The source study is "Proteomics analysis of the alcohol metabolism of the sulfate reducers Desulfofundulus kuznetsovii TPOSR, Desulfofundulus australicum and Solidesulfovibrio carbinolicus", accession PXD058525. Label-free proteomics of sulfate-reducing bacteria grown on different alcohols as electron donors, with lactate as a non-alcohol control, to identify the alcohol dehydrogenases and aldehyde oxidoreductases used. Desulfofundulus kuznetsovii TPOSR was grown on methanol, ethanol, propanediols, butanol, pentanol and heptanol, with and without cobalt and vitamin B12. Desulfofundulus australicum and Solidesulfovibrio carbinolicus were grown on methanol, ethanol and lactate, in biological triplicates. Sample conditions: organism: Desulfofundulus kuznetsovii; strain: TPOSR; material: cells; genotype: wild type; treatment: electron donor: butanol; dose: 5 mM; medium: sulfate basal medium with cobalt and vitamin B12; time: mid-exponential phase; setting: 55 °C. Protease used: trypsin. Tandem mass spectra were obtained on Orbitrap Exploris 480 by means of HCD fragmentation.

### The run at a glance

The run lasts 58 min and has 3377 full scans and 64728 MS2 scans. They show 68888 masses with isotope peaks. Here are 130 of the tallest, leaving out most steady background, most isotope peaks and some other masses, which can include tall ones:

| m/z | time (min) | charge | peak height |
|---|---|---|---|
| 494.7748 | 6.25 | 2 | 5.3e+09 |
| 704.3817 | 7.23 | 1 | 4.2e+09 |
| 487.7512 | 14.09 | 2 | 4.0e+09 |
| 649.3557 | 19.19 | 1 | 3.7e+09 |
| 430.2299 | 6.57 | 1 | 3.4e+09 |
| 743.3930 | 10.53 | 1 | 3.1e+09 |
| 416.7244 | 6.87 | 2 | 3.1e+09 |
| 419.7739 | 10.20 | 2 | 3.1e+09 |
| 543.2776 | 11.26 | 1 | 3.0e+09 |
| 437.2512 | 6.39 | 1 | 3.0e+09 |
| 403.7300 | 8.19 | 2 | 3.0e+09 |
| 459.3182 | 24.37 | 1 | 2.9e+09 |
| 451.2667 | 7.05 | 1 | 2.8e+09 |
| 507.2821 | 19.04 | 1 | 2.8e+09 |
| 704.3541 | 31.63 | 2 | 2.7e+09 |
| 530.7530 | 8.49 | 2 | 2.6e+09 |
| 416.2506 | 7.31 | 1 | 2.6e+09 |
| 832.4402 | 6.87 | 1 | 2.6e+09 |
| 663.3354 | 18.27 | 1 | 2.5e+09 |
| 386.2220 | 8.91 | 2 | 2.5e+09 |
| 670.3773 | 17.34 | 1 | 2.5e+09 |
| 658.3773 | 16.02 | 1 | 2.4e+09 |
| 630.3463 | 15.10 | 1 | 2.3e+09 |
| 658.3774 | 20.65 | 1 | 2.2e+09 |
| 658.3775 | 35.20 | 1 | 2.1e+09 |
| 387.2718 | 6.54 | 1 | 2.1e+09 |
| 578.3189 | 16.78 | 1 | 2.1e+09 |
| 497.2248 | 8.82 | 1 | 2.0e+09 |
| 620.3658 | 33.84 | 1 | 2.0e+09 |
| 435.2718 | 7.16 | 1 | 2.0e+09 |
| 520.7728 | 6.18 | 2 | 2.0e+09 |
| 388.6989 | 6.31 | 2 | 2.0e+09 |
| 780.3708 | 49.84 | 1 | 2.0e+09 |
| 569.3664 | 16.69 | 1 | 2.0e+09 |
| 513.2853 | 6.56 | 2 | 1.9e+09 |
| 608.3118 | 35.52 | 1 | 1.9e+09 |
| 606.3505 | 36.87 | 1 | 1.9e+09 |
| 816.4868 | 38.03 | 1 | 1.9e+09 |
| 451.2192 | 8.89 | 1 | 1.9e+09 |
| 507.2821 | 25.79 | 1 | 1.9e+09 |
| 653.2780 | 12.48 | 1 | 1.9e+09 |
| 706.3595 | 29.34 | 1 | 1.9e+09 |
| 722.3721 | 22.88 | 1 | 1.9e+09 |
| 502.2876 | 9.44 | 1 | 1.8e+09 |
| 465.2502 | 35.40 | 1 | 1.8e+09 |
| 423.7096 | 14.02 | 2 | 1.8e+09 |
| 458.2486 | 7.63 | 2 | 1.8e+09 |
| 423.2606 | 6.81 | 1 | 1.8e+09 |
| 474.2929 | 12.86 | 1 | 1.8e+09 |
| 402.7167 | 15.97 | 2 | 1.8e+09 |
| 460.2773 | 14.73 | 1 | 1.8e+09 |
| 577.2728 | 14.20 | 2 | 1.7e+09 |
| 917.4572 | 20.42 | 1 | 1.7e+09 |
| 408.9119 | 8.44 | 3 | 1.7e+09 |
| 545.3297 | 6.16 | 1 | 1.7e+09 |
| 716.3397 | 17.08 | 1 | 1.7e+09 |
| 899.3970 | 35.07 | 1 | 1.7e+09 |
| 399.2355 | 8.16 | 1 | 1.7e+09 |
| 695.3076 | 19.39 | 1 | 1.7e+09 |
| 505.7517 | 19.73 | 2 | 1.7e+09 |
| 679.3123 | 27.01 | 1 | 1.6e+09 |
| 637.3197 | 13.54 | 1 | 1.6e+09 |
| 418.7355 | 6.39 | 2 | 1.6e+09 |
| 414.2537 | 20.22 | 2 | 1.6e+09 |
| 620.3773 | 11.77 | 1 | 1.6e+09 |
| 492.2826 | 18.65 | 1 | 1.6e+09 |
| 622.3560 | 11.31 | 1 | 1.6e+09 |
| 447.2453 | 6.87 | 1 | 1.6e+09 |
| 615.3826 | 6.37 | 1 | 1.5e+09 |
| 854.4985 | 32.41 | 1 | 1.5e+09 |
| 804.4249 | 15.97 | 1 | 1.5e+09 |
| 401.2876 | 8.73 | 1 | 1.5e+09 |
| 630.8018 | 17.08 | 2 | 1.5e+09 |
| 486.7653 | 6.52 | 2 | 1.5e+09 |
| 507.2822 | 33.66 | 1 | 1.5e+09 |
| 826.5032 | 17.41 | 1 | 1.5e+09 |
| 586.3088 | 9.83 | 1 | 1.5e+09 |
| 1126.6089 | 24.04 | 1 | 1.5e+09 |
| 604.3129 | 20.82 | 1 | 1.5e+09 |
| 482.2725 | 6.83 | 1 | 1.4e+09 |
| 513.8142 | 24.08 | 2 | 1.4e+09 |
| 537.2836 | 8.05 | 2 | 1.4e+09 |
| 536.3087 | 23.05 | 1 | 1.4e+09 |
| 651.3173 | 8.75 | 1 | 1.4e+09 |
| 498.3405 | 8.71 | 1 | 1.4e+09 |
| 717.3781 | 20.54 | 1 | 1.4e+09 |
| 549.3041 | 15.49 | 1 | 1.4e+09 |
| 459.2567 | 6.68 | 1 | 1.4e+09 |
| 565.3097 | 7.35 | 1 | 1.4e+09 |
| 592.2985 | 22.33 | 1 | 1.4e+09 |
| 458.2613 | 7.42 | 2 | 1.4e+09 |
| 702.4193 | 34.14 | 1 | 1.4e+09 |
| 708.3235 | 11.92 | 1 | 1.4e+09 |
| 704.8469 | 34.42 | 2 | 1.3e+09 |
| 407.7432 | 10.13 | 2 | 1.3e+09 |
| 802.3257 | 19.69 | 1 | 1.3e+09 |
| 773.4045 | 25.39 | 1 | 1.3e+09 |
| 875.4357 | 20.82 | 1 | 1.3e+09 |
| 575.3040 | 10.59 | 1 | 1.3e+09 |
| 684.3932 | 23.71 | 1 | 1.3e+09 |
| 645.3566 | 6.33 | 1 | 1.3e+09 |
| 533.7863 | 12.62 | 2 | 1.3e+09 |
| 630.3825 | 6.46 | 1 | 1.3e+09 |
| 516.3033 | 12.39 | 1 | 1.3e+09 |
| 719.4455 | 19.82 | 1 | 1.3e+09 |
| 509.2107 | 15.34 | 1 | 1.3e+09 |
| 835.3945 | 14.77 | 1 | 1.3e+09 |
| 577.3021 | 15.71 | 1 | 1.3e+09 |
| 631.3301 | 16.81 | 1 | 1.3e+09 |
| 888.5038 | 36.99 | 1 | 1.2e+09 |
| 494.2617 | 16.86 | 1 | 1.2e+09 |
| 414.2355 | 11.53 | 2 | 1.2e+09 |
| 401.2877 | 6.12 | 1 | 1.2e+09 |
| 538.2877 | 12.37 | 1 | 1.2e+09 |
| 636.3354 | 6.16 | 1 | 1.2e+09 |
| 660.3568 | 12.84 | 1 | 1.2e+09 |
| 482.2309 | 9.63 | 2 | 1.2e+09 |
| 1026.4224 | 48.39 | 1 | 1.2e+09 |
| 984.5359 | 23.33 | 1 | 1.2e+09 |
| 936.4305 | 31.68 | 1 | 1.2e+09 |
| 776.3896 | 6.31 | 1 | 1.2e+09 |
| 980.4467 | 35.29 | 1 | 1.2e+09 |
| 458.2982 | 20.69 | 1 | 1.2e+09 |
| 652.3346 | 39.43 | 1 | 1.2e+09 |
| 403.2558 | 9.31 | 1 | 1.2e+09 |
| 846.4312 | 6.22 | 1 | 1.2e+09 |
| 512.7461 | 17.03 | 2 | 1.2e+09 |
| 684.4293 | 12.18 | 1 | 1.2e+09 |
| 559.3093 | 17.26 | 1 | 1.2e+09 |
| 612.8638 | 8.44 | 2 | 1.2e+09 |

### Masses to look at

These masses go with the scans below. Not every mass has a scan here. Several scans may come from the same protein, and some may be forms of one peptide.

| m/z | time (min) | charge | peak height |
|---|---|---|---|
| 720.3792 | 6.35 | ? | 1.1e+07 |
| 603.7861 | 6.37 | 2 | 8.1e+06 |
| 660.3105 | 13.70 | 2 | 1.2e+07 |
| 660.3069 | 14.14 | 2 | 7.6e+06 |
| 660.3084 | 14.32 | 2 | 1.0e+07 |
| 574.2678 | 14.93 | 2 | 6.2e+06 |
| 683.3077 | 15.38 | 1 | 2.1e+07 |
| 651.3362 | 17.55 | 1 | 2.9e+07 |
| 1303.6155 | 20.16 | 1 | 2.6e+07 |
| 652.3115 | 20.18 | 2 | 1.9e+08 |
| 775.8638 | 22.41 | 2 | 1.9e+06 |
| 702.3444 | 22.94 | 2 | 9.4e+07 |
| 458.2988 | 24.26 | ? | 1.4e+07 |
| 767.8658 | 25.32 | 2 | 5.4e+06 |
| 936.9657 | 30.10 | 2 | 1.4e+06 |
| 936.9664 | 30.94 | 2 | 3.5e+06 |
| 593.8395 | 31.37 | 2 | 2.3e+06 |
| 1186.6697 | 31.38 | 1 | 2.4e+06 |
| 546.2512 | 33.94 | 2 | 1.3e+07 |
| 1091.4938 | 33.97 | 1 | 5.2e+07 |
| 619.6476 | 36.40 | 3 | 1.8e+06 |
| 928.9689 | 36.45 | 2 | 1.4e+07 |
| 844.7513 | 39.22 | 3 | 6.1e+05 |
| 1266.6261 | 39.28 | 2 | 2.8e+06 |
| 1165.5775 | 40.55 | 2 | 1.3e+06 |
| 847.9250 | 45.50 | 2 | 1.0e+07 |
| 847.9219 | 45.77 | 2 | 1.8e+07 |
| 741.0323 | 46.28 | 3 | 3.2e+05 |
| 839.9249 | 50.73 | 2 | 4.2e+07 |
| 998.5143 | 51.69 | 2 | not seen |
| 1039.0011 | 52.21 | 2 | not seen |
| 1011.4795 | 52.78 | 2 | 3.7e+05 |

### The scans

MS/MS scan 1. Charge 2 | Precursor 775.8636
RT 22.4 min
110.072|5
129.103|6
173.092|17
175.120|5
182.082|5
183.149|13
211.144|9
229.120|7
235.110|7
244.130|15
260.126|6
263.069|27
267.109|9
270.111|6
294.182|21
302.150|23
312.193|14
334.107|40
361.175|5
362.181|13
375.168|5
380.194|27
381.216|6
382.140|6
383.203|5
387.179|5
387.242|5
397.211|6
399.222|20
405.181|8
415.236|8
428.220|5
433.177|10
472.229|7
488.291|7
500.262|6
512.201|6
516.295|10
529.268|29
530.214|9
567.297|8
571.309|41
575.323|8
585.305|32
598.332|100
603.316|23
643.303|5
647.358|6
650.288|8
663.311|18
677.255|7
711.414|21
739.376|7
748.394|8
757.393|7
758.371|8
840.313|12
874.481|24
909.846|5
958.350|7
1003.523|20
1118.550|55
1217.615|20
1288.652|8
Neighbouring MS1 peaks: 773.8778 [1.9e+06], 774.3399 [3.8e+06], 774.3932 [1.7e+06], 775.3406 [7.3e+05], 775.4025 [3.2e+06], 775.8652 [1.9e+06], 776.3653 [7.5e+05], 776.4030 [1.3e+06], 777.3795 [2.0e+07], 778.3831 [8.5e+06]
Ion assignments: 598.33 -> y5, 1118.55 -> y9, 334.11 -> b3, 263.07 -> b2, 874.48 -> y7, 711.41 -> y6, 294.18 -> internal-IPT-H2O, 1217.62 -> y10, 1003.52 -> y8, 312.19 -> internal-IPT, 840.31 -> b7, 433.18 -> b4, 405.18 -> a4, 1288.65 -> y11, 677.26 -> b6, 270.11 -> b3-CH4SO, 383.20 -> y3-NH3, 175.12 -> y1
Likeliest peptide: M[Oxidation]DAVDEYIPTPQR, probability 99%
Source protein: Elongation factor Tu (tuf, A0A1M6M036, Desulfofundulus thermosubterraneus)

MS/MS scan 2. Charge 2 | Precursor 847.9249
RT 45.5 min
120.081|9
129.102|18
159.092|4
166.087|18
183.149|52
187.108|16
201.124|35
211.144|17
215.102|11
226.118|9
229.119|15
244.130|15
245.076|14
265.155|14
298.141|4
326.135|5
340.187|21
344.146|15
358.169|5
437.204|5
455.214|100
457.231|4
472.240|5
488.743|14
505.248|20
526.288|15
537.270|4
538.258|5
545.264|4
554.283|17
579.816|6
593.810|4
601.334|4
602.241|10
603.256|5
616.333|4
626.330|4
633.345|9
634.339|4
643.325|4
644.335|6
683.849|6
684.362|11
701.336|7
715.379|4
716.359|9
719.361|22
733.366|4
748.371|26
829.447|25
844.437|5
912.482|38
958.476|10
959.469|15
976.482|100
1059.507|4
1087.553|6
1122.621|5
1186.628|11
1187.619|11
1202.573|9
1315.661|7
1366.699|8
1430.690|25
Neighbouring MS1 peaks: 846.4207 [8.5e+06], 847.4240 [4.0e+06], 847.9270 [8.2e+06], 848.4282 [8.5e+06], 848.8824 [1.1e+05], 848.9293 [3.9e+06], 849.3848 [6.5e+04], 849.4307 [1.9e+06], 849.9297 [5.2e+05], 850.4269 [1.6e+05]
Ion assignments: 976.48 -> b8, 455.21 -> b4-NH3, 183.15 -> internal-PI-CO, 912.48 -> b8-CH4SO, 201.12 -> a2, 1430.69 -> b12, 829.45 -> b7, 719.36 -> y6, 340.19 -> internal-PIE, 505.25 -> internal-PFLM[Oxidation], 166.09 -> y1, 554.28 -> internal-PIEDV, 211.14 -> internal-PI, 187.11 -> internal-DV-CO, 344.15 -> b3, 229.12 -> b2, 244.13 -> internal-DK, 245.08 -> internal-ED, 488.74 -> b8++, 265.16 -> y2, 215.10 -> internal-DV, 1186.63 -> b10, 958.48 -> b8-H2O, 120.08 -> imm F, 716.36 -> b6, 1315.66 -> b11, 472.24 -> b4, 1122.62 -> b10-CH4SO, 326.14 -> b3-H2O, 537.27 -> b9++, 593.81 -> b10++, 457.23 -> internal-IEDV
Likeliest peptide: DIDKPFLM[Oxidation]PIEDVF, probability 99%
Source protein: Elongation factor Tu (tuf, A0A1M6M036, Desulfofundulus thermosubterraneus)

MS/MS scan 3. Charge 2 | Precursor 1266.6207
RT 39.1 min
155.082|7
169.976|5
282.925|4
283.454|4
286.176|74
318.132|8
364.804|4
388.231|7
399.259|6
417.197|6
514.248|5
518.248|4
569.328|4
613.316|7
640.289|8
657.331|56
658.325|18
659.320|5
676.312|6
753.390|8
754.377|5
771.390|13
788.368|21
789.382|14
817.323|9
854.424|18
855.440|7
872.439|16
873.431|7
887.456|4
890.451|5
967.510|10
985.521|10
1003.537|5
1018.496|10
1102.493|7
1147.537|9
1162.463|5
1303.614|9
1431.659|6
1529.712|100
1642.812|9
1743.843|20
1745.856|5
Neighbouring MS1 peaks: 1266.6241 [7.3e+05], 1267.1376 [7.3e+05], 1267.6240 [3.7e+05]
Ion assignments: 1529.71 -> y14, 657.33 -> y6, 788.37 -> y7, 1743.84 -> y16, 872.44 -> y16++, 771.39 -> b8-H2O, 985.52 -> b10-H2O, 1018.50 -> y9, 1303.61 -> y12, 1642.81 -> y15, 1147.54 -> y10, 318.13 -> b3, 388.23 -> y3, 155.08 -> internal-PG, 676.31 -> b7, 417.20 -> b4, 1003.54 -> b10, 890.45 -> b9, 887.46 -> y8, 518.25 -> b5
Likeliest peptide: TTDVTGTITLPEGVEMVMPGDNVR, probability 99%
Source protein: Elongation factor Tu (tuf, A0A1M6M036, Desulfofundulus thermosubterraneus)

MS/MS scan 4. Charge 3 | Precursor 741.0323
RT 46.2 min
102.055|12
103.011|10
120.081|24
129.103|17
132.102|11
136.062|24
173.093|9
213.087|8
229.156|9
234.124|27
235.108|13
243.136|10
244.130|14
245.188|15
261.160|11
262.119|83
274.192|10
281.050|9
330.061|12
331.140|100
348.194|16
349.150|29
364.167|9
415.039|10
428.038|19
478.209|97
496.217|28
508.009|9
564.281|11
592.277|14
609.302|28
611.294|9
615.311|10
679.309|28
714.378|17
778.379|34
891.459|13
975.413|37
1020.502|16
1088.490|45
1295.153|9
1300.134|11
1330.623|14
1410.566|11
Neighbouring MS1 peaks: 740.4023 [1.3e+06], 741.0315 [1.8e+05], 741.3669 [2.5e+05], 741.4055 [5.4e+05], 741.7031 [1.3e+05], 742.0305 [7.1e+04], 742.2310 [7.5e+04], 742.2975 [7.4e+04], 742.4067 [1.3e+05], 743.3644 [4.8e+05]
Ion assignments: 1088.49 -> b10, 975.41 -> b9, 778.38 -> y6, 679.31 -> y5, 714.38 -> y6-CH4SO, 1020.50 -> y8, 592.28 -> b11-H2O++, 1330.62 -> b12, 891.46 -> y7, 102.06 -> imm E, 615.31 -> y5-CH4SO, 274.19 -> y2
Likeliest peptide: KADMVDDAELLELVEM[Oxidation]EVR, probability 90%
Source protein: Elongation factor Tu (tuf, A0A1M6M036, Desulfofundulus thermosubterraneus)

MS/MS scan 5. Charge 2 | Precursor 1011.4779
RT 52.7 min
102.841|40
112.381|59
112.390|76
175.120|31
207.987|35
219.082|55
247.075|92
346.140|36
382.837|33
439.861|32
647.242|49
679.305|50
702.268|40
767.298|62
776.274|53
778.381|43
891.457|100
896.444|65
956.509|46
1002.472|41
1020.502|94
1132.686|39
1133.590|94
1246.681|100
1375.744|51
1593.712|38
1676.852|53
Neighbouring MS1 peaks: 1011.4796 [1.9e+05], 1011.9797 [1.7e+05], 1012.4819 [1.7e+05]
Relative to scan 4, the neutral mass is about 199.13 Da lighter. The peaks in common include scan 4's y5, y6, y7 and y8. Moved by the same mass: that scan's b9 to 776.27 (b7 here).
Ion assignments: 891.46 -> y7, 1246.68 -> y10, 1133.59 -> y9, 1020.50 -> y8, 247.08 -> b2, 219.08 -> a2, 776.27 -> b7, 679.31 -> y5, 647.24 -> b6, 956.51 -> y8-CH4SO, 778.38 -> y6, 1002.47 -> p-H2O++, 346.14 -> b3, 175.12 -> y1
Likeliest peptide: DMVDDAELLELVEM[Oxidation]EVR, probability 99%
Source protein: Elongation factor Tu (tuf, A0A1M6M036, Desulfofundulus thermosubterraneus)

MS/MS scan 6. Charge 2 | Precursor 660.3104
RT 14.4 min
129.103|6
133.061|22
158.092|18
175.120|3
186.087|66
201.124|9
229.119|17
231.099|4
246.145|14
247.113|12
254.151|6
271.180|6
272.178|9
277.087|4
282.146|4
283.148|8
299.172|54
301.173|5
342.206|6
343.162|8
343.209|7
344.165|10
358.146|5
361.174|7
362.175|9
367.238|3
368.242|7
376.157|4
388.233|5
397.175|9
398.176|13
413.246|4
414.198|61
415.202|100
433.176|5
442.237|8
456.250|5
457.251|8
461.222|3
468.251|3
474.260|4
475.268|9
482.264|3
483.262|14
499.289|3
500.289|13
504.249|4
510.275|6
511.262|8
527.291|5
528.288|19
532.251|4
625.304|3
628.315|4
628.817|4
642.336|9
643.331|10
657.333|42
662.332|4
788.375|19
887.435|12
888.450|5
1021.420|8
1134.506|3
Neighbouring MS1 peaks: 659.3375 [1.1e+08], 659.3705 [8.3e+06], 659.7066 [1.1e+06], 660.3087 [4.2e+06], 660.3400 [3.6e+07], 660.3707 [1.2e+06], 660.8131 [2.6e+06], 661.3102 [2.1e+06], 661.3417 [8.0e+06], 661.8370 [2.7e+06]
Compared with scan 3, the neutral mass is about 1212.62 Da lighter. Shared peaks include scan 3's y3, y6 and y7.
Ion assignments: 657.33 -> y6, 788.38 -> y7, 158.09 -> y1-NH3, 887.44 -> y8, 129.10 -> a2, 433.18 -> b4, 388.23 -> y3, 628.82 -> p-CH4SO++ isotope, 628.32 -> p-CH4SO++, 532.25 -> b5, 504.25 -> a5, 175.12 -> y1, 468.25 -> b5-CH4SO
Likeliest peptide: GVEM[Oxidation]VMPGDNVR, probability 55%
Source protein: Elongation factor Tu (tuf, A0A1M6M036, Desulfofundulus thermosubterraneus), if the peptide is right

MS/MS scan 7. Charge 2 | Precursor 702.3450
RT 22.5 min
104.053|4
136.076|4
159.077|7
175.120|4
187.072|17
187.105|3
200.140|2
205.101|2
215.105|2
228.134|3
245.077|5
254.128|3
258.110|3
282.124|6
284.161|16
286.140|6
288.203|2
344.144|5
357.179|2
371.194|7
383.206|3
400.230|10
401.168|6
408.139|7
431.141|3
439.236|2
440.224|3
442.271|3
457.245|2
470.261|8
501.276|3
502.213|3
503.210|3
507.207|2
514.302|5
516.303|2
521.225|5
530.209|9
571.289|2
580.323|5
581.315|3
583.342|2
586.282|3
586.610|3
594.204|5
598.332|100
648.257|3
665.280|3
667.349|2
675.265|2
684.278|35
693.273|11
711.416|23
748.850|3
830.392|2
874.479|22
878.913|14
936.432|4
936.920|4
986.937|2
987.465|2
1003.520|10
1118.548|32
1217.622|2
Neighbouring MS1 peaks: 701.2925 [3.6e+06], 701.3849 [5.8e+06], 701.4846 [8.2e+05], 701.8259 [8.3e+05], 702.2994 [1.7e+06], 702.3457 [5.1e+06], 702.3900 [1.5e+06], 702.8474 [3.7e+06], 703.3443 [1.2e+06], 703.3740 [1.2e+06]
Against scan 1, this peptide measures about 147.04 Da lighter. Recurring here: scan 1's y1, y5, y6, y7, y8, y9 and y10. Shifted by that mass: scan 1's b3 to 187.07 (b2 here), b4 to 286.14 (b3 here), b6 to 530.21 (b5 here), b7 to 693.27 (b6 here).
Ion assignments: 598.33 -> y5, 1118.55 -> y9, 711.42 -> y6, 874.48 -> y7, 187.07 -> b2, 693.27 -> b6, 1003.52 -> y8, 400.23 -> y3, 530.21 -> b5, 408.14 -> internal-DEY, 159.08 -> a2, 286.14 -> b3, 401.17 -> b4, 245.08 -> internal-DE, 344.14 -> internal-VDE, 580.32 -> y5-H2O, 521.23 -> internal-DEYI, 175.12 -> y1, 136.08 -> imm Y, 383.21 -> y3-NH3, 665.28 -> a6, 501.28 -> y4, 502.21 -> a5, 1217.62 -> y10, 507.21 -> internal-VDEY, 675.27 -> b6-H2O
Likeliest peptide: DAVDEYIPTPQR, probability 99%
Source protein: Elongation factor Tu (tuf, A0A1M6M036, Desulfofundulus thermosubterraneus)

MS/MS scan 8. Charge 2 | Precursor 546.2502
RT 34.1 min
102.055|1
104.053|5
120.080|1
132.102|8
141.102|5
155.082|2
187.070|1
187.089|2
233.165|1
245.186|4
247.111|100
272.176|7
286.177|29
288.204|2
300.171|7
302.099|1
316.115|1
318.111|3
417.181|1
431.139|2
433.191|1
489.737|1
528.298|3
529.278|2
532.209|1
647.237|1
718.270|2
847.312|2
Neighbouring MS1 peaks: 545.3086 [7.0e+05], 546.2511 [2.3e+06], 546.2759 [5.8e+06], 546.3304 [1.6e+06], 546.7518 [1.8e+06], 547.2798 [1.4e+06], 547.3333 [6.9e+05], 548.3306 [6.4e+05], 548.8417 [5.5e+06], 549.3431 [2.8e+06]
Ion assignments: 132.10 -> y1, 104.05 -> imm M, 245.19 -> y2, 318.11 -> b3, 718.27 -> b7, 847.31 -> b8, 647.24 -> b6, 102.06 -> imm E, 532.21 -> b5, 187.07 -> b2, 417.18 -> b4
Likeliest peptide: ADMVDDAELL, probability 90%
Source protein: Elongation factor Tu (tuf, A0A1M6M036, Desulfofundulus thermosubterraneus)

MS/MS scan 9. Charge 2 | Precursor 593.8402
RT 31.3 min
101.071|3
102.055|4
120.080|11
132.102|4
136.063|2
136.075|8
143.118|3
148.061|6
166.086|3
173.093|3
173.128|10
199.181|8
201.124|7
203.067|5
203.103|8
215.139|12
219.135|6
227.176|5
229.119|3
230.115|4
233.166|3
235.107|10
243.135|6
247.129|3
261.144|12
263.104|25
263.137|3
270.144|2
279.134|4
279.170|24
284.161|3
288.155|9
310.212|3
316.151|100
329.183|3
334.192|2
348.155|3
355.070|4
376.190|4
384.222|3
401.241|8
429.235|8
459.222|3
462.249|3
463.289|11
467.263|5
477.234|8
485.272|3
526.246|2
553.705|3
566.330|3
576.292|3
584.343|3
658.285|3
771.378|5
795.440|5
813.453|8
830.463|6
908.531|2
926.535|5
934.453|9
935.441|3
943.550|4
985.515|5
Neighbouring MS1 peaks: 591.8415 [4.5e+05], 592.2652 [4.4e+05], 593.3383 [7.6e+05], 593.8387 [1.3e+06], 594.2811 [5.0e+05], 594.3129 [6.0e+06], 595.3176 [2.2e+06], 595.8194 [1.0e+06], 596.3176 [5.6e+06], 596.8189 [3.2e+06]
Ion assignments: 261.14 -> y2, 173.13 -> a2, 813.45 -> b9, 201.12 -> b2, 148.06 -> y1, 243.14 -> y2-H2O, 795.44 -> b9-H2O, 467.26 -> b6-H2O, 926.54 -> b10, 102.06 -> imm E, 566.33 -> b7-H2O, 485.27 -> b6, 329.18 -> b4, 584.34 -> b7, 101.07 -> imm Q, 908.53 -> b10-H2O
Likeliest peptide: TVGAGVVTQIIE, probability 99%
Source protein: Elongation factor Tu (tuf, A0A1M6M036, Desulfofundulus thermosubterraneus)

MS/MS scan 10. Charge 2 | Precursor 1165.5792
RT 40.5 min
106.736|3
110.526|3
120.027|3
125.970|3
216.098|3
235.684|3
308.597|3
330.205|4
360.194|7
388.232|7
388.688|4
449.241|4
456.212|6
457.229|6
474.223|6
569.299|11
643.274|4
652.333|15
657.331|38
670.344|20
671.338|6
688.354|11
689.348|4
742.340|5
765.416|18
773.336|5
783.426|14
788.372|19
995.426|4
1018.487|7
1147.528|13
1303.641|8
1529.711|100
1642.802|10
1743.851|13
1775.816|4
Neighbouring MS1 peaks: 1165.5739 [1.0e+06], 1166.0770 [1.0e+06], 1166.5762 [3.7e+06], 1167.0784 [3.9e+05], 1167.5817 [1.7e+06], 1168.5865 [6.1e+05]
Against scan 3, the neutral mass is about 202.08 Da lighter. Recurring here: scan 3's y3, y6, y7, y9, y10, y14, y15 and y16. Shifted by that mass: that scan's b7 to 474.22 (b5 here), b9 to 688.35 (b7 here).
Ion assignments: 1529.71 -> y14, 657.33 -> y6, 670.34 -> b7-H2O, 788.37 -> y7, 783.43 -> b8-H2O, 1743.85 -> y16, 1147.53 -> y10, 569.30 -> b6-H2O, 688.35 -> b7, 1642.80 -> y15, 388.23 -> y3, 1018.49 -> y9, 456.21 -> b5-H2O, 474.22 -> b5, 643.27 -> internal-PEGVEM
Likeliest peptide: DVTGTITLPEGVEMVMPGDNVR, probability 90%
Source protein: Elongation factor Tu (tuf, A0A1M6M036, Desulfofundulus thermosubterraneus)

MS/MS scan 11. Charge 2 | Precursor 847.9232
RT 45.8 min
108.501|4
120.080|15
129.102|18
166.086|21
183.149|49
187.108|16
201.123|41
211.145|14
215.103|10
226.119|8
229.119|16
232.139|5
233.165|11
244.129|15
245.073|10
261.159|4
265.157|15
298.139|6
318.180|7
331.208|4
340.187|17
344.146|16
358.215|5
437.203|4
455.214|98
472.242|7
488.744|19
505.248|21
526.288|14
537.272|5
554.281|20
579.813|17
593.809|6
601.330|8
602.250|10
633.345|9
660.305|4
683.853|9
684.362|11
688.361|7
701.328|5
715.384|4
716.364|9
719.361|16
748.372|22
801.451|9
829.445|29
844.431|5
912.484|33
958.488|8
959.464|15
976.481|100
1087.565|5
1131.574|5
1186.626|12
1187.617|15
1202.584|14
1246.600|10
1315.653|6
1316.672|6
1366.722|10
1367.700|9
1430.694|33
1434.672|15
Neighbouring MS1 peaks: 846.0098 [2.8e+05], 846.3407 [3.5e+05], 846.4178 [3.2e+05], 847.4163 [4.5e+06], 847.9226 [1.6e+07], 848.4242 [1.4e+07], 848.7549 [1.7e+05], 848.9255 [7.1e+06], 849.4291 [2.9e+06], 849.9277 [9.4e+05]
Same precursor as scan 2 and at about the same time. Shared peaks include that scan's b9++, b10, b10++, b11, b12, y1, y2 and y6.
Ion assignments: 976.48 -> b8, 455.21 -> b4-NH3, 183.15 -> internal-PI-CO, 201.12 -> a2, 912.48 -> b8-CH4SO, 1430.69 -> b12, 829.45 -> b7, 166.09 -> y1, 505.25 -> internal-PFLM[Oxidation], 554.28 -> internal-PIEDV, 488.74 -> b8++, 340.19 -> internal-PIE, 187.11 -> internal-DV-CO, 719.36 -> y6, 229.12 -> b2, 344.15 -> b3, 120.08 -> imm F, 265.16 -> y2, 959.46 -> b8-NH3, 244.13 -> internal-DK, 211.15 -> internal-PI, 1186.63 -> b10, 233.17 -> internal-FL-CO, 215.10 -> internal-DV, 716.36 -> b6, 801.45 -> a7, 472.24 -> b4, 1315.65 -> b11, 593.81 -> b10++, 537.27 -> b9++, 358.22 -> internal-PFL, 261.16 -> internal-FL, 715.38 -> internal-PFLM[Oxidation]PI
Likeliest peptide: DIDKPFLM[Oxidation]PIEDVF, probability 99%
Source protein: Elongation factor Tu (tuf, A0A1M6M036, Desulfofundulus thermosubterraneus)

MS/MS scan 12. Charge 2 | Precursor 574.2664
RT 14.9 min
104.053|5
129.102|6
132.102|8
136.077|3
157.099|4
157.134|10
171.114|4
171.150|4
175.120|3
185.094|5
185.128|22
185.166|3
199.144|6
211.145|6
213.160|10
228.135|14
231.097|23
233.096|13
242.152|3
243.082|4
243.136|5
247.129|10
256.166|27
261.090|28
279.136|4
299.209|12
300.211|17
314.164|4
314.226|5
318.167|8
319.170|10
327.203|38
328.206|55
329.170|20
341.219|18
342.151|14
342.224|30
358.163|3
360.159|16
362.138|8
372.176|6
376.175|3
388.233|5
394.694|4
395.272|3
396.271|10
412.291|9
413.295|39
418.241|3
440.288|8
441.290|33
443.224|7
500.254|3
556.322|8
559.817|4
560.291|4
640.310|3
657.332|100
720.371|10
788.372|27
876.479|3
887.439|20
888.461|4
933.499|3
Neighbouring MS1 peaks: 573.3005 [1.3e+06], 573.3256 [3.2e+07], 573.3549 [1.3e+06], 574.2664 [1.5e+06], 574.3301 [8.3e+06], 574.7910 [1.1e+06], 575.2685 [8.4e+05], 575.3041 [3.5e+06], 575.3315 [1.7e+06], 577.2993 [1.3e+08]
Against scan 10, this peptide measures about 1182.63 Da lighter. The peaks in common include scan 10's y3, y6 and y7.
Ion assignments: 657.33 -> y6, 261.09 -> b2, 788.37 -> y7, 887.44 -> y8, 329.17 -> y6++, 360.16 -> b3, 342.15 -> b3-H2O, 233.10 -> a2, 388.23 -> y3, 104.05 -> imm M, 394.69 -> y7++, 243.08 -> b2-H2O, 175.12 -> y1, 640.31 -> y6-NH3
Likeliest peptide: EMVMPGDNVR, probability 99%
Source protein: Elongation factor Tu (tuf, A0A1M6M036, Desulfofundulus thermosubterraneus)

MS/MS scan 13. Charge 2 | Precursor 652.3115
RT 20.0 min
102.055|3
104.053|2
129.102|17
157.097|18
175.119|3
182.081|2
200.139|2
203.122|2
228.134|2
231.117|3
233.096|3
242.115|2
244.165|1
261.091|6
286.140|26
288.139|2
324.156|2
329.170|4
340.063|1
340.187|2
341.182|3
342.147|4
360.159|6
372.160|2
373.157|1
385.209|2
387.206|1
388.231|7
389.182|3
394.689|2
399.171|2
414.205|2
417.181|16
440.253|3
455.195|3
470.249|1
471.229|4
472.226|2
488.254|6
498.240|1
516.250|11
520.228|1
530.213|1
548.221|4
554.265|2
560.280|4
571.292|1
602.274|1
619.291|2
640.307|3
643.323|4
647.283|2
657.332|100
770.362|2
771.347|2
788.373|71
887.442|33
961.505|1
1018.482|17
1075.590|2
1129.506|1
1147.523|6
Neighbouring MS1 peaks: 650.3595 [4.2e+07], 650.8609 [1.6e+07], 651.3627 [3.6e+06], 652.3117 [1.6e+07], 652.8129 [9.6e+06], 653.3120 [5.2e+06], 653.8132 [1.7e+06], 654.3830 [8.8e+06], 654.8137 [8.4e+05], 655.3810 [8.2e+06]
Against scan 12, this peptide measures about 156.09 Da heavier. Shared peaks include scan 12's y1, y3, y6, y6++, y7, y7++ and y8. Shifted by that mass: scan 12's b2 to 417.18 (b4 here), b3 to 516.25 (b5 here).
Ion assignments: 657.33 -> y6, 788.37 -> y7, 887.44 -> y8, 286.14 -> b3, 157.10 -> b2, 1018.48 -> y9, 129.10 -> a2, 417.18 -> b4, 516.25 -> b5, 388.23 -> y3, 360.16 -> internal-VEM, 488.25 -> a5, 261.09 -> internal-EM, 1147.52 -> y10, 329.17 -> y6++, 342.15 -> internal-VEM-H2O, 560.28 -> y5, 640.31 -> y6-NH3, 231.12 -> internal-MV, 102.06 -> imm E, 233.10 -> internal-EM-CO, 175.12 -> y1, 203.12 -> internal-MV-CO, 399.17 -> b4-H2O, 771.35 -> y7-NH3, 104.05 -> imm M, 394.69 -> y7++, 770.36 -> y7-H2O, 1129.51 -> b11, 498.24 -> b5-H2O
Likeliest peptide: GVEMVMPGDNVR, probability 99%
Source protein: Elongation factor Tu (tuf, A0A1M6M036, Desulfofundulus thermosubterraneus)

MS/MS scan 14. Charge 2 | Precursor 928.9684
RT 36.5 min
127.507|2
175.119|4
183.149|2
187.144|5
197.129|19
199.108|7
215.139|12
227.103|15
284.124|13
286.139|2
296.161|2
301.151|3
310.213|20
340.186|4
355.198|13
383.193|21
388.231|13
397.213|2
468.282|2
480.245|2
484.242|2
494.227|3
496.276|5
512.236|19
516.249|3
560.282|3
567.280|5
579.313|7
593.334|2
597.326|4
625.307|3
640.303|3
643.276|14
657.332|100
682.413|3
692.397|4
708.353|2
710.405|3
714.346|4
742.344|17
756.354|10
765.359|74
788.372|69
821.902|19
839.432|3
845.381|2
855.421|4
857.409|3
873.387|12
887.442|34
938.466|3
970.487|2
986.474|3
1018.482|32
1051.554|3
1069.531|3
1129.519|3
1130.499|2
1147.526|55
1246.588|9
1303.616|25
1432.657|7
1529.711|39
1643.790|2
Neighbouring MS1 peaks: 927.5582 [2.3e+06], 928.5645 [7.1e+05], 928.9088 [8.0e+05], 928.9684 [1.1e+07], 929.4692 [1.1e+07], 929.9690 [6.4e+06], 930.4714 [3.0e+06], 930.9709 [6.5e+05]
Compared with scan 10, the neutral mass is about 473.22 Da lighter. Recurring here: scan 10's y3, y6, y7, y9, y10 and y14. Shifted by that mass: scan 10's b7 to 215.14 (b2 here).
Ion assignments: 657.33 -> y6, 765.36 -> y14++, 788.37 -> y7, 1147.53 -> y10, 1529.71 -> y14, 887.44 -> y8, 1018.48 -> y9, 1303.62 -> y12, 383.19 -> internal-PEGV, 310.21 -> b3-H2O, 512.24 -> internal-PEGVE, 197.13 -> b2-H2O, 821.90 -> y15++, 227.10 -> internal-PE, 643.28 -> internal-PEGVEM, 284.12 -> internal-PEG, 388.23 -> y3, 215.14 -> b2, 756.35 -> y14-H2O++, 1246.59 -> y11, 1432.66 -> y13, 199.11 -> internal-PE-CO, 187.14 -> a2, 692.40 -> b7-H2O, 340.19 -> internal-LPE, 175.12 -> y1, 640.30 -> y6-NH3, 1051.55 -> b10-H2O, 710.41 -> b7, 1129.52 -> y10-H2O, 682.41 -> a7, 560.28 -> y5, 1130.50 -> y10-NH3, 286.14 -> internal-EGV, 970.49 -> b9, 593.33 -> b6-H2O
Likeliest peptide: ITLPEGVEMVMPGDNVR, probability 99%
Source protein: Elongation factor Tu (tuf, A0A1M6M036, Desulfofundulus thermosubterraneus)

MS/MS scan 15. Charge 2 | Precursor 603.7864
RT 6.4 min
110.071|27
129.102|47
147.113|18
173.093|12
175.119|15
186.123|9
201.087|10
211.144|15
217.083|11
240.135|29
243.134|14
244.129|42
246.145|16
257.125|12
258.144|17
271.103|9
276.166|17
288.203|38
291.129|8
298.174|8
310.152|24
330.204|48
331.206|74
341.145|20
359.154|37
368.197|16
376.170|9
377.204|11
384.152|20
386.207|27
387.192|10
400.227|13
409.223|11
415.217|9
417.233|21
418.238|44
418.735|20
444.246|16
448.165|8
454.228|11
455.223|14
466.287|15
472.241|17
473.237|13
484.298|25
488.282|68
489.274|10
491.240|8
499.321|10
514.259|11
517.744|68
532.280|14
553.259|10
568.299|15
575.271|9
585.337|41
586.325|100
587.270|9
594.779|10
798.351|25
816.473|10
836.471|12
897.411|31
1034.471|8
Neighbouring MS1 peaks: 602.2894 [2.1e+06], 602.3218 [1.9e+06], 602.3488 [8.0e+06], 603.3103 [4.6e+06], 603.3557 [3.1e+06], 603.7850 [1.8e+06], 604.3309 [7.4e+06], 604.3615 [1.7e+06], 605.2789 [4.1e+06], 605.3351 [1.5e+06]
Ion assignments: 517.74 -> y8++, 129.10 -> y1-H2O, 897.41 -> y7, 110.07 -> imm H, 798.35 -> y6, 310.15 -> b3, 147.11 -> y1, 258.14 -> y2-H2O, 173.09 -> b2, 409.22 -> b4, 377.20 -> y3, 553.26 -> y9++, 594.78 -> p-H2O++, 1034.47 -> y8
Likeliest peptide: TAHVEYETEK, probability 99%
Source protein: Elongation factor Tu (tuf, A0A1M6M036, Desulfofundulus thermosubterraneus)

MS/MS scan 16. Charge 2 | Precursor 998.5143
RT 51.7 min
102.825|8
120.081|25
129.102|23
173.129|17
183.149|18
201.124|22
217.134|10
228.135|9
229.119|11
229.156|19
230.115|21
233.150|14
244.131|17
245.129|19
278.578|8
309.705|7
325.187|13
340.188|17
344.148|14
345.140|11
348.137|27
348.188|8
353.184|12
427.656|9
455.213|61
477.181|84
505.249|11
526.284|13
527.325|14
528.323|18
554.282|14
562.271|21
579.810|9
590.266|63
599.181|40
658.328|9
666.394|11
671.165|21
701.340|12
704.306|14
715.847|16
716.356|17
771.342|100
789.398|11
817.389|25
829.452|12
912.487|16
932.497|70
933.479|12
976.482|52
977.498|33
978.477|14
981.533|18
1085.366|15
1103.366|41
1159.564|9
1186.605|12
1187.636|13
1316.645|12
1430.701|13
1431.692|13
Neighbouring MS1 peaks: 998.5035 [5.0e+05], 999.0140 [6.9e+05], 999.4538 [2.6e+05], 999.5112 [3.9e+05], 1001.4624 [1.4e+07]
Against scan 2, the neutral mass is about 301.18 Da heavier. The peaks in common include scan 2's b2, b3, b6, b7, b8, b10 and b12.
Ion assignments: 455.21 -> b4-NH3, 976.48 -> b8, 120.08 -> imm F, 201.12 -> a2, 340.19 -> internal-PIE, 716.36 -> b6, 715.85 -> b12++, 912.49 -> b8-CH4SO, 344.15 -> b3, 554.28 -> internal-PIEDV, 233.15 -> y2, 1431.69 -> b12 isotope, 1430.70 -> b12, 1186.61 -> b10, 829.45 -> b7, 505.25 -> internal-PFLM[Oxidation], 229.12 -> b2, 658.33 -> b11++
Likeliest peptide: DIDKPFLM[Oxidation]PIEDVFSIT, probability 90%
Source protein: Elongation factor Tu (tuf, A0A1M6M036, Desulfofundulus thermosubterraneus)

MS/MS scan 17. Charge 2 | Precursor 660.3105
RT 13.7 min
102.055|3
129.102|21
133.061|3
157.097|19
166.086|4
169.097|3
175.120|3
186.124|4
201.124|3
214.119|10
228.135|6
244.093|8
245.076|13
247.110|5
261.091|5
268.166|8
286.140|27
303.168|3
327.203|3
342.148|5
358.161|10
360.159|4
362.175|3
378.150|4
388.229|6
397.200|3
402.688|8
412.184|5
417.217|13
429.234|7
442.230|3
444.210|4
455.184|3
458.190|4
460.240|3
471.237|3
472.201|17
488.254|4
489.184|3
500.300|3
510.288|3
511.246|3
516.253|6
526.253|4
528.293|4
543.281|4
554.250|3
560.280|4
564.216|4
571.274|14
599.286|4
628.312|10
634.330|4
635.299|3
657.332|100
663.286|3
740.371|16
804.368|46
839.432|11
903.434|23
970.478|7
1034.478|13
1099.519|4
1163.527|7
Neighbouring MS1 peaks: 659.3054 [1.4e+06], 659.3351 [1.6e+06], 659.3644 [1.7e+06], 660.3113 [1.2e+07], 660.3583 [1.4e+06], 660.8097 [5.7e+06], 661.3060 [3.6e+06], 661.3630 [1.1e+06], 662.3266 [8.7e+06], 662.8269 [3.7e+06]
Against scan 13, this peptide measures about 16.00 Da heavier. Shared peaks include scan 13's b2, b3, b5, y1, y3, y5 and y6. Moved by the same mass, divided by the ion's charge: scan 13's y7 to 804.37, y7++ to 402.69, y8 to 903.43, y9 to 1034.48, y10 to 1163.53.
Ion assignments: 657.33 -> y6, 804.37 -> y7, 286.14 -> b3, 903.43 -> y8, 129.10 -> a2, 157.10 -> b2, 740.37 -> y7-CH4SO, 1034.48 -> y9, 214.12 -> internal-NV, 628.31 -> p-CH4SO++, 402.69 -> y7++, 970.48 -> y9-CH4SO, 1163.53 -> y10, 388.23 -> y3, 516.25 -> b5, 342.15 -> internal-VEM-H2O, 247.11 -> internal-VM[Oxidation], 261.09 -> internal-EM, 1099.52 -> y10-CH4SO, 488.25 -> a5, 560.28 -> y5, 186.12 -> internal-NV-CO, 599.29 -> b6-CH4SO, 378.15 -> internal-MVM[Oxidation], 360.16 -> internal-VEM, 663.29 -> b6, 102.06 -> imm E, 175.12 -> y1
Likeliest peptide: GVEMVM[Oxidation]PGDNVR, probability 99%
Source protein: Elongation factor Tu (tuf, A0A1M6M036, Desulfofundulus thermosubterraneus)

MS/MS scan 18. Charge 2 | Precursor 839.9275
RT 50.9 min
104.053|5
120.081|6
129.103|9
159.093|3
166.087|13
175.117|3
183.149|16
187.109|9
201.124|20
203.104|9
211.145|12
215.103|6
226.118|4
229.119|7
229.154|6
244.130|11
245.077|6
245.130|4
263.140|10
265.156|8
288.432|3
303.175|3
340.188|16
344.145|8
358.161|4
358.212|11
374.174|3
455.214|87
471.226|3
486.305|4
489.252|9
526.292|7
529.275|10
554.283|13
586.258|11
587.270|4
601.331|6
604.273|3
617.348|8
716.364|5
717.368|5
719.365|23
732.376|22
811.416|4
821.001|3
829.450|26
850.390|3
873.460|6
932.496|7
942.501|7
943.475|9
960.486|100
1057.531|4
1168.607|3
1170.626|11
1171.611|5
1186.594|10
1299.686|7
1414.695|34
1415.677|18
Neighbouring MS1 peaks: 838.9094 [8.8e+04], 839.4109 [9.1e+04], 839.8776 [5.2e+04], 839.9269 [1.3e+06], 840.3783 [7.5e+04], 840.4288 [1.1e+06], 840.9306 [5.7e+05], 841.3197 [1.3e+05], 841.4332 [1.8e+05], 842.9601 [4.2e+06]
Relative to scan 11, the neutral mass is about 15.99 Da lighter. The peaks in common include scan 11's b2, b3, b6, b7, y1, y2 and y6. Moved by the same mass, divided by the ion's charge: that scan's b8 to 960.49, b9++ to 529.28, b10 to 1170.63, b12 to 1414.70.
Ion assignments: 960.49 -> b8, 455.21 -> b4-NH3, 1414.70 -> b12, 829.45 -> b7, 719.37 -> y6, 201.12 -> a2, 340.19 -> internal-PIE, 183.15 -> internal-PI-CO, 554.28 -> internal-PIEDV, 166.09 -> y1, 211.15 -> internal-PI, 1170.63 -> b10, 244.13 -> internal-DK, 358.21 -> internal-PFL, 529.28 -> b9++, 187.11 -> internal-DV-CO, 489.25 -> internal-PFLM, 344.15 -> b3, 265.16 -> y2, 229.12 -> b2, 932.50 -> a8, 245.08 -> internal-ED, 120.08 -> imm F, 215.10 -> internal-DV, 716.36 -> b6, 104.05 -> imm M, 1057.53 -> b9, 245.13 -> internal-PF, 358.16 -> internal-IED, 471.23 -> internal-MPIE
Likeliest peptide: DIDKPFLMPIEDVF, probability 99%
Source protein: Elongation factor Tu (tuf, A0A1M6M036, Desulfofundulus thermosubterraneus)

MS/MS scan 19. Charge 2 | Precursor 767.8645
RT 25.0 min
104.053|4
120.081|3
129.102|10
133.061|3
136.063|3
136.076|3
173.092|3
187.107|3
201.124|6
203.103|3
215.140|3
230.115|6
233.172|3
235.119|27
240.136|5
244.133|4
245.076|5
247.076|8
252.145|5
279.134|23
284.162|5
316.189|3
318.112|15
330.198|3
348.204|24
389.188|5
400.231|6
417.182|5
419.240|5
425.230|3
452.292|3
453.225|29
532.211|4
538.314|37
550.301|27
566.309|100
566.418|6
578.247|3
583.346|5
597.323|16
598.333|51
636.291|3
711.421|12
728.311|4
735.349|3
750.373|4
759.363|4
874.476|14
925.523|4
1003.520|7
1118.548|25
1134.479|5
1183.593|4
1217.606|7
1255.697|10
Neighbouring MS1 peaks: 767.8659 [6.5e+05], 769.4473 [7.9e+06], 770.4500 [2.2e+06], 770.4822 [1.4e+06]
Relative to scan 1, the neutral mass is about 16.00 Da lighter. The peaks in common include scan 1's y5, y6, y7, y8, y9 and y10. Moved by the same mass: that scan's b2 to 247.08, b3 to 318.11, b4 to 417.18.
Ion assignments: 598.33 -> y5, 1118.55 -> y9, 318.11 -> b3, 874.48 -> y7, 711.42 -> y6, 247.08 -> b2, 1217.61 -> y10, 1003.52 -> y8, 400.23 -> y3, 389.19 -> a4, 417.18 -> b4, 759.36 -> p-NH3++, 532.21 -> b5, 104.05 -> imm M, 136.08 -> imm Y
Likeliest peptide: MDAVDEYIPTPQR, probability 99%
Source protein: Elongation factor Tu (tuf, A0A1M6M036, Desulfofundulus thermosubterraneus)

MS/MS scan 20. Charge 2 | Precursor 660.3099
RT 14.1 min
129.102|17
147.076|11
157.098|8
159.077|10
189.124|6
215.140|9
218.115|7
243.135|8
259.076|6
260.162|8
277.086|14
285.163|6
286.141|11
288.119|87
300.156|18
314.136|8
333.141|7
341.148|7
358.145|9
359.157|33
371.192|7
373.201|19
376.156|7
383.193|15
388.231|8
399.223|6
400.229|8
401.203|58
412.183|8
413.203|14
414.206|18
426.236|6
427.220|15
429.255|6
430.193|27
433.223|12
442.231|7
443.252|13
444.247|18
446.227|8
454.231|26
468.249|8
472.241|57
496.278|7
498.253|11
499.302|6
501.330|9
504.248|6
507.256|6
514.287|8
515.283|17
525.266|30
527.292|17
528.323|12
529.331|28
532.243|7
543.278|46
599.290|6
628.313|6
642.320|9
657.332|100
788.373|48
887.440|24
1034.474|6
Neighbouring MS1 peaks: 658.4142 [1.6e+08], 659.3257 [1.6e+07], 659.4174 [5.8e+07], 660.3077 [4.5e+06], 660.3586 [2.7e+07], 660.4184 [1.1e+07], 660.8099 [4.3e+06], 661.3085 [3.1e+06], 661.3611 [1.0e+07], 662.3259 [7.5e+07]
The same precursor as scan 17 and at about the same time. A modification may sit on another residue here, which would move the fragments between the two sites. The peaks in common include that scan's b2, b3, y3, y6 and y9.
Ion assignments: 657.33 -> y6, 788.37 -> y7, 887.44 -> y8, 129.10 -> a2, 286.14 -> b3, 358.15 -> internal-VEM[Oxidation]-H2O, 468.25 -> b5-CH4SO, 157.10 -> b2, 388.23 -> y3, 376.16 -> internal-VEM[Oxidation], 532.24 -> b5, 628.31 -> p-CH4SO++, 599.29 -> b6-CH4SO, 1034.47 -> y9, 504.25 -> a5
Likeliest peptide: GVEM[Oxidation]VMPGDNVR, probability 99%
Source protein: Elongation factor Tu (tuf, A0A1M6M036, Desulfofundulus thermosubterraneus)

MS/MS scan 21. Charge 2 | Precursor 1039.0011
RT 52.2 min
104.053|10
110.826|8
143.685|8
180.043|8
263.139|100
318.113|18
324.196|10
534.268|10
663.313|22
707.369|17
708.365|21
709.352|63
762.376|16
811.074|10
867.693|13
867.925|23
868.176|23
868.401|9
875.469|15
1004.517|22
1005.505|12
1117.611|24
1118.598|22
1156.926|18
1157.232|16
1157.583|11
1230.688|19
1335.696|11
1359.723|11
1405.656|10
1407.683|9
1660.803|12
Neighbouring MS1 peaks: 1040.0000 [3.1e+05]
Compared with scan 8, this peptide measures about 985.50 Da heavier. Shared peaks include that scan's b3. Shifted by that mass: that scan's y1 to 1117.61 (y9 here), y2 to 1230.69 (y10 here).
Ion assignments: 1117.61 -> y9, 663.31 -> y5, 1004.52 -> y8, 1230.69 -> y10, 318.11 -> b3, 707.37 -> y12-NH3++, 762.38 -> y6, 875.47 -> y7, 1660.80 -> y14, 1359.72 -> y11, 104.05 -> imm M, 534.27 -> y4
Likeliest peptide: ADMVDDAELLELVEMEVR, probability 99%
Source protein: Elongation factor Tu (tuf, A0A1M6M036, Desulfofundulus thermosubterraneus)

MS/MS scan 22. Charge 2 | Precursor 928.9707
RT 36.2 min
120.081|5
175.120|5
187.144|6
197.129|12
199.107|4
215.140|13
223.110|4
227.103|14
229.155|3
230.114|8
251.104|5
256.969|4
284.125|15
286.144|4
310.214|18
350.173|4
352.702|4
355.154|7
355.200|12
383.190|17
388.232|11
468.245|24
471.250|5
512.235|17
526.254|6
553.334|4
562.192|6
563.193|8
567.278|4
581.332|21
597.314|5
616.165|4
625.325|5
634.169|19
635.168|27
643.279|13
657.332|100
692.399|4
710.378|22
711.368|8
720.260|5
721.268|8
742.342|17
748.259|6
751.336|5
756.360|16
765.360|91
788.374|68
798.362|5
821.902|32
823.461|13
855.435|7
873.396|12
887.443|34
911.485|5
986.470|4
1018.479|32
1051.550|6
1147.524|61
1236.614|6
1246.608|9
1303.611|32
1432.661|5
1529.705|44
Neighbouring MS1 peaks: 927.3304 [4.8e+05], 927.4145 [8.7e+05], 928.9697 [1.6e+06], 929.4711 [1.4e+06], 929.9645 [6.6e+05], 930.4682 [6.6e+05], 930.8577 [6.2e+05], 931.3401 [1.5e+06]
Same precursor as scan 14 and at about the same time. The peaks in common include scan 14's y8, y9, y10, y12, y13, y14, y14++ and y15++.
Ion assignments: 657.33 -> y6, 765.36 -> y14++, 788.37 -> y7, 1147.52 -> y10, 1529.71 -> y14, 887.44 -> y8, 1303.61 -> y12, 821.90 -> y15++, 1018.48 -> y9, 310.21 -> b3-H2O, 512.24 -> internal-PEGVE, 756.36 -> y14-H2O++, 284.13 -> internal-PEG, 227.10 -> internal-PE, 215.14 -> b2, 643.28 -> internal-PEGVEM, 197.13 -> b2-H2O, 388.23 -> y3, 1051.55 -> b10-H2O, 187.14 -> a2, 1432.66 -> y13, 175.12 -> y1, 199.11 -> internal-PE-CO, 692.40 -> b7-H2O
Likeliest peptide: ITLPEGVEMVMPGDNVR, probability 99%
Source protein: Elongation factor Tu (tuf, A0A1M6M036, Desulfofundulus thermosubterraneus)

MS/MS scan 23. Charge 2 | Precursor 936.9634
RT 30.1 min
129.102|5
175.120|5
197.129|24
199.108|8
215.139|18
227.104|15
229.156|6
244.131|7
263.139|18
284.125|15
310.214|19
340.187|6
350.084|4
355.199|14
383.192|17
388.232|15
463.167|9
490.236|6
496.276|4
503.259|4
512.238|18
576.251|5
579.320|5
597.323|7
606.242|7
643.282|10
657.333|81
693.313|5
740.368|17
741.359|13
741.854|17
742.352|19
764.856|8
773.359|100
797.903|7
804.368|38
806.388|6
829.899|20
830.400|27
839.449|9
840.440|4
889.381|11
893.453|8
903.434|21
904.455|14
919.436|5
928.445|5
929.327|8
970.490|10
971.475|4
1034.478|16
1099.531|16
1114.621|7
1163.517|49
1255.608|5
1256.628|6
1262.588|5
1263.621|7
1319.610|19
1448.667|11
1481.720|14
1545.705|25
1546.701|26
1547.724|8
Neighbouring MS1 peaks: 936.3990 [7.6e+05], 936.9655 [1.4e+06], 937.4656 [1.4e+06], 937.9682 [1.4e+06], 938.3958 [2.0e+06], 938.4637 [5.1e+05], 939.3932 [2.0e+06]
Relative to scan 22, this peptide measures about 15.99 Da heavier. Shared peaks include scan 22's b2, y1, y3 and y6. Shifted by that mass: scan 22's y7 to 804.37, y8 to 903.43, y9 to 1034.48, y10 to 1163.52, y12 to 1319.61.
Ion assignments: 773.36 -> y14++, 657.33 -> y6, 1163.52 -> y10, 804.37 -> y7, 830.40 -> y15++ isotope, 1546.70 -> y14 isotope, 1545.71 -> y14, 197.13 -> b2-H2O, 903.43 -> y8, 829.90 -> y15++, 1319.61 -> y12, 742.35 -> y14-CH4SO++ 2nd isotope, 310.21 -> b3-H2O, 215.14 -> b2, 512.24 -> internal-PEGVE, 741.85 -> y14-CH4SO++ isotope, 383.19 -> internal-PEGV, 740.37 -> y7-CH4SO, 1034.48 -> y9, 284.13 -> internal-PEG, 227.10 -> internal-PE, 388.23 -> y3, 741.36 -> y14-CH4SO++, 1448.67 -> y13, 970.49 -> b9, 839.45 -> b8, 764.86 -> y14-NH3++, 199.11 -> internal-PE-CO, 797.90 -> y15-CH4SO++, 340.19 -> internal-LPE, 1255.61 -> y12-CH4SO, 1262.59 -> y11, 175.12 -> y1, 928.45 -> p-NH3++, 503.26 -> y4
Likeliest peptide: ITLPEGVEMVM[Oxidation]PGDNVR, probability 99%
Source protein: Elongation factor Tu (tuf, A0A1M6M036, Desulfofundulus thermosubterraneus)

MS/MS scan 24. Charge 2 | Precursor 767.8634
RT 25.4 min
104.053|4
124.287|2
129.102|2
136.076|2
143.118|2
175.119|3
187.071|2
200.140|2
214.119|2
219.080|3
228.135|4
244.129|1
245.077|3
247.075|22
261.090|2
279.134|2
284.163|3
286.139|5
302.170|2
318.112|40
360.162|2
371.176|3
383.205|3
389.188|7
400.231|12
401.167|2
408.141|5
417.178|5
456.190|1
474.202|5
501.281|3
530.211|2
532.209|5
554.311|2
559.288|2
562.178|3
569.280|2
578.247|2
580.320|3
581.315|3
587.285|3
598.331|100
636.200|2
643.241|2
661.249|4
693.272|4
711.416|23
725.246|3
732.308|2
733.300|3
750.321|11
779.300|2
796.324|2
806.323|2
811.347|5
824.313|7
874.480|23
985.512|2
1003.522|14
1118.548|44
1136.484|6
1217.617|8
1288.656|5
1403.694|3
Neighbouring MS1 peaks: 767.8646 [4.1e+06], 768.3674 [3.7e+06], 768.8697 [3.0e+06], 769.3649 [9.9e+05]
The same precursor as scan 19 and at about the same time. The peaks in common include that scan's b5, y3, y5, y6, y7, y8, y9 and y10.
Ion assignments: 598.33 -> y5, 1118.55 -> y9, 318.11 -> b3, 874.48 -> y7, 711.42 -> y6, 247.08 -> b2, 1003.52 -> y8, 400.23 -> y3, 1217.62 -> y10, 389.19 -> a4, 824.31 -> b7, 417.18 -> b4, 408.14 -> internal-DEY, 286.14 -> internal-DAV, 1288.66 -> y11, 532.21 -> b5, 104.05 -> imm M, 661.25 -> b6, 175.12 -> y1, 501.28 -> y4, 245.08 -> internal-DE, 383.21 -> y3-NH3, 219.08 -> a2, 580.32 -> y5-H2O, 1403.69 -> y12, 401.17 -> internal-DAVD, 136.08 -> imm Y, 985.51 -> y8-H2O, 187.07 -> internal-DA, 796.32 -> a7, 643.24 -> b6-H2O
Likeliest peptide: MDAVDEYIPTPQR, probability 99%
Source protein: Elongation factor Tu (tuf, A0A1M6M036, Desulfofundulus thermosubterraneus)

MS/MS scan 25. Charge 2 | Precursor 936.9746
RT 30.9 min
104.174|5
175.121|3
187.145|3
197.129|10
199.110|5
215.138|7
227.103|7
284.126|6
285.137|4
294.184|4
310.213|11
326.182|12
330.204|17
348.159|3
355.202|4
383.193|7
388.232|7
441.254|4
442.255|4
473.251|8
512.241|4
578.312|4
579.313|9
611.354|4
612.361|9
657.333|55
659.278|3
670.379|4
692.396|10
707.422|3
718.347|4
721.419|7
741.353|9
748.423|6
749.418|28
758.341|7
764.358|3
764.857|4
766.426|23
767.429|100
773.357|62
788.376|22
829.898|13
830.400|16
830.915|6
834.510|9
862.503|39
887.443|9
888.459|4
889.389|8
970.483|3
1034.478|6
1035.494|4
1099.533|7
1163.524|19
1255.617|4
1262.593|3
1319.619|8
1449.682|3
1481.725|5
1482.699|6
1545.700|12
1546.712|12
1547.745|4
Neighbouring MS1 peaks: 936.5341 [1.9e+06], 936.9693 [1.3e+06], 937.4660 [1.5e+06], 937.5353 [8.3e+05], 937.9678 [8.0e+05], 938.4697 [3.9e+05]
The same precursor as scan 23. A modification may sit on another residue here, which would move the fragments between the two sites. Recurring here: that scan's y6, y9, y10, y11, y12, y14, y14++ and y15++.
Ion assignments: 773.36 -> y14++, 657.33 -> y6, 788.38 -> y7, 1163.52 -> y10, 830.40 -> y15++ isotope, 829.90 -> y15++, 1546.71 -> y14 isotope, 1545.70 -> y14, 310.21 -> b3-H2O, 692.40 -> b7-H2O, 197.13 -> b2-H2O, 741.35 -> y14-CH4SO++, 887.44 -> y8, 1319.62 -> y12, 388.23 -> y3, 383.19 -> internal-PEGV, 215.14 -> b2, 1034.48 -> y9, 284.13 -> internal-PEG, 1255.62 -> y12-CH4SO, 764.86 -> y14-H2O++ isotope, 187.15 -> a2, 970.48 -> y9-CH4SO, 1262.59 -> y11, 175.12 -> y1, 764.36 -> y14-H2O++
Likeliest peptide: ITLPEGVEM[Oxidation]VMPGDNVR, probability 90%
Source protein: Elongation factor Tu (tuf, A0A1M6M036, Desulfofundulus thermosubterraneus)

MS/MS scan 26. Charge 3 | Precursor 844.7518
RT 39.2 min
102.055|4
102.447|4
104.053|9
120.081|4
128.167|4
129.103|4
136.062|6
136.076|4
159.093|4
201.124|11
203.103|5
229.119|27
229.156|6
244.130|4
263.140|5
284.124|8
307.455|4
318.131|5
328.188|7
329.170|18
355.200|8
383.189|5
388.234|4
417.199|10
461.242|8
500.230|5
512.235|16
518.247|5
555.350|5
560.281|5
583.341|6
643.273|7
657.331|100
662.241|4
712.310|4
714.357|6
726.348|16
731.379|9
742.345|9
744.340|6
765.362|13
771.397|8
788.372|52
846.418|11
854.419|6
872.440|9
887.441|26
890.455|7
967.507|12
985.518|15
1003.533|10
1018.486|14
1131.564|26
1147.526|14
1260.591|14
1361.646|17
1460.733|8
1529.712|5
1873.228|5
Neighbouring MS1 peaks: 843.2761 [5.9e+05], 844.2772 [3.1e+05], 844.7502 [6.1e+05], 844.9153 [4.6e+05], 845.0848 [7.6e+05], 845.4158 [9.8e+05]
Same neutral mass as scan 3, at another charge and at about the same time. Recurring here: that scan's y3, y6, y7, y8, y9, y10, y14 and y16++.
Ion assignments: 657.33 -> y6, 788.37 -> y7, 229.12 -> internal-VE, 887.44 -> y8, 329.17 -> y6++, 512.24 -> internal-PEGVE, 985.52 -> b10-H2O, 1147.53 -> y10, 1018.49 -> y9, 765.36 -> y14++, 201.12 -> internal-VT, 1003.53 -> b10, 417.20 -> b4, 104.05 -> imm M, 872.44 -> y16++, 284.12 -> internal-PEG, 771.40 -> b8-H2O, 643.27 -> internal-PEGVEM, 890.46 -> b9, 203.10 -> b2, 500.23 -> b5-H2O, 318.13 -> b3, 560.28 -> y5, 1529.71 -> y14, 518.25 -> b5, 102.06 -> imm E, 388.23 -> y3
Likeliest peptide: TTDVTGTITLPEGVEMVMPGDNVR, probability 99%
Source protein: Elongation factor Tu (tuf, A0A1M6M036, Desulfofundulus thermosubterraneus)

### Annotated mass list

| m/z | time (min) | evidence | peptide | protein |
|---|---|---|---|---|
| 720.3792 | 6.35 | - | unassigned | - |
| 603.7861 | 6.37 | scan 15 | TAHVEYETEK | tuf |
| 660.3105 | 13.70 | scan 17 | GVEMVM[Oxidation]PGDNVR | tuf |
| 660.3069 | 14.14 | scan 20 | GVEM[Oxidation]VMPGDNVR | tuf |
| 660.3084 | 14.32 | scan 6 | GVEM[Oxidation]VMPGDNVR (uncertain) | tuf, if the peptide is right |
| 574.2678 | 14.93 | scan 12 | EMVMPGDNVR | tuf |
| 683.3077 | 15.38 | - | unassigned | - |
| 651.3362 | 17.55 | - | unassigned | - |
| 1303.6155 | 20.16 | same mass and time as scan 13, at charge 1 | GVEMVMPGDNVR | tuf |
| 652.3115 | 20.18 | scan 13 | GVEMVMPGDNVR | tuf |
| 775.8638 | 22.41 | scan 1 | M[Oxidation]DAVDEYIPTPQR | tuf |
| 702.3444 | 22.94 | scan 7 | DAVDEYIPTPQR | tuf |
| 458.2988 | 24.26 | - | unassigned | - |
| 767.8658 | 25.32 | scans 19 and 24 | MDAVDEYIPTPQR | tuf |
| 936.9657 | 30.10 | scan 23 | ITLPEGVEMVM[Oxidation]PGDNVR | tuf |
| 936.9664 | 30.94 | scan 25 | ITLPEGVEM[Oxidation]VMPGDNVR | tuf |
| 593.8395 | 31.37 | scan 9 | TVGAGVVTQIIE | tuf |
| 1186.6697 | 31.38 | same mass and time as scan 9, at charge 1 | TVGAGVVTQIIE | tuf |
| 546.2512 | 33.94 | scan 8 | ADMVDDAELL | tuf |
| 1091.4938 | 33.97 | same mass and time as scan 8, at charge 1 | ADMVDDAELL | tuf |
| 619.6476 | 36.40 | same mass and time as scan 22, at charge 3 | ITLPEGVEMVMPGDNVR | tuf |
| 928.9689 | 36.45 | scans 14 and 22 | ITLPEGVEMVMPGDNVR | tuf |
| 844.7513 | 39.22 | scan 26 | TTDVTGTITLPEGVEMVMPGDNVR | tuf |
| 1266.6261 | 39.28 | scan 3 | TTDVTGTITLPEGVEMVMPGDNVR | tuf |
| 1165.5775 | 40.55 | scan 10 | DVTGTITLPEGVEMVMPGDNVR | tuf |
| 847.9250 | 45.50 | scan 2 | DIDKPFLM[Oxidation]PIEDVF | tuf |
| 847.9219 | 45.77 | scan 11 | DIDKPFLM[Oxidation]PIEDVF | tuf |
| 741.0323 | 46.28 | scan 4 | KADMVDDAELLELVEM[Oxidation]EVR | tuf |
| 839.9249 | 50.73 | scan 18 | DIDKPFLMPIEDVF | tuf |
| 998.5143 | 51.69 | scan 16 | DIDKPFLM[Oxidation]PIEDVFSIT | tuf |
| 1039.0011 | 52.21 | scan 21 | ADMVDDAELLELVEMEVR | tuf |
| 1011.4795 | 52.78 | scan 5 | DMVDDAELLELVEM[Oxidation]EVR | tuf |

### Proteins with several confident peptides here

- Scans 1, 2, 3, 4, 5, 7, 8, 9, 10, 11, 12, 13, 14, 15, 16, 17, 18, 19, 20, 21, 22, 23, 24, 25 and 26: 15 peptides of Elongation factor Tu (tuf, A0A1M6M036, Desulfofundulus thermosubterraneus). These scans cover residues 65-74, 137-155, 198-227, 341-364 and 389-400 of its 400 residues. Scan 6 may belong here too.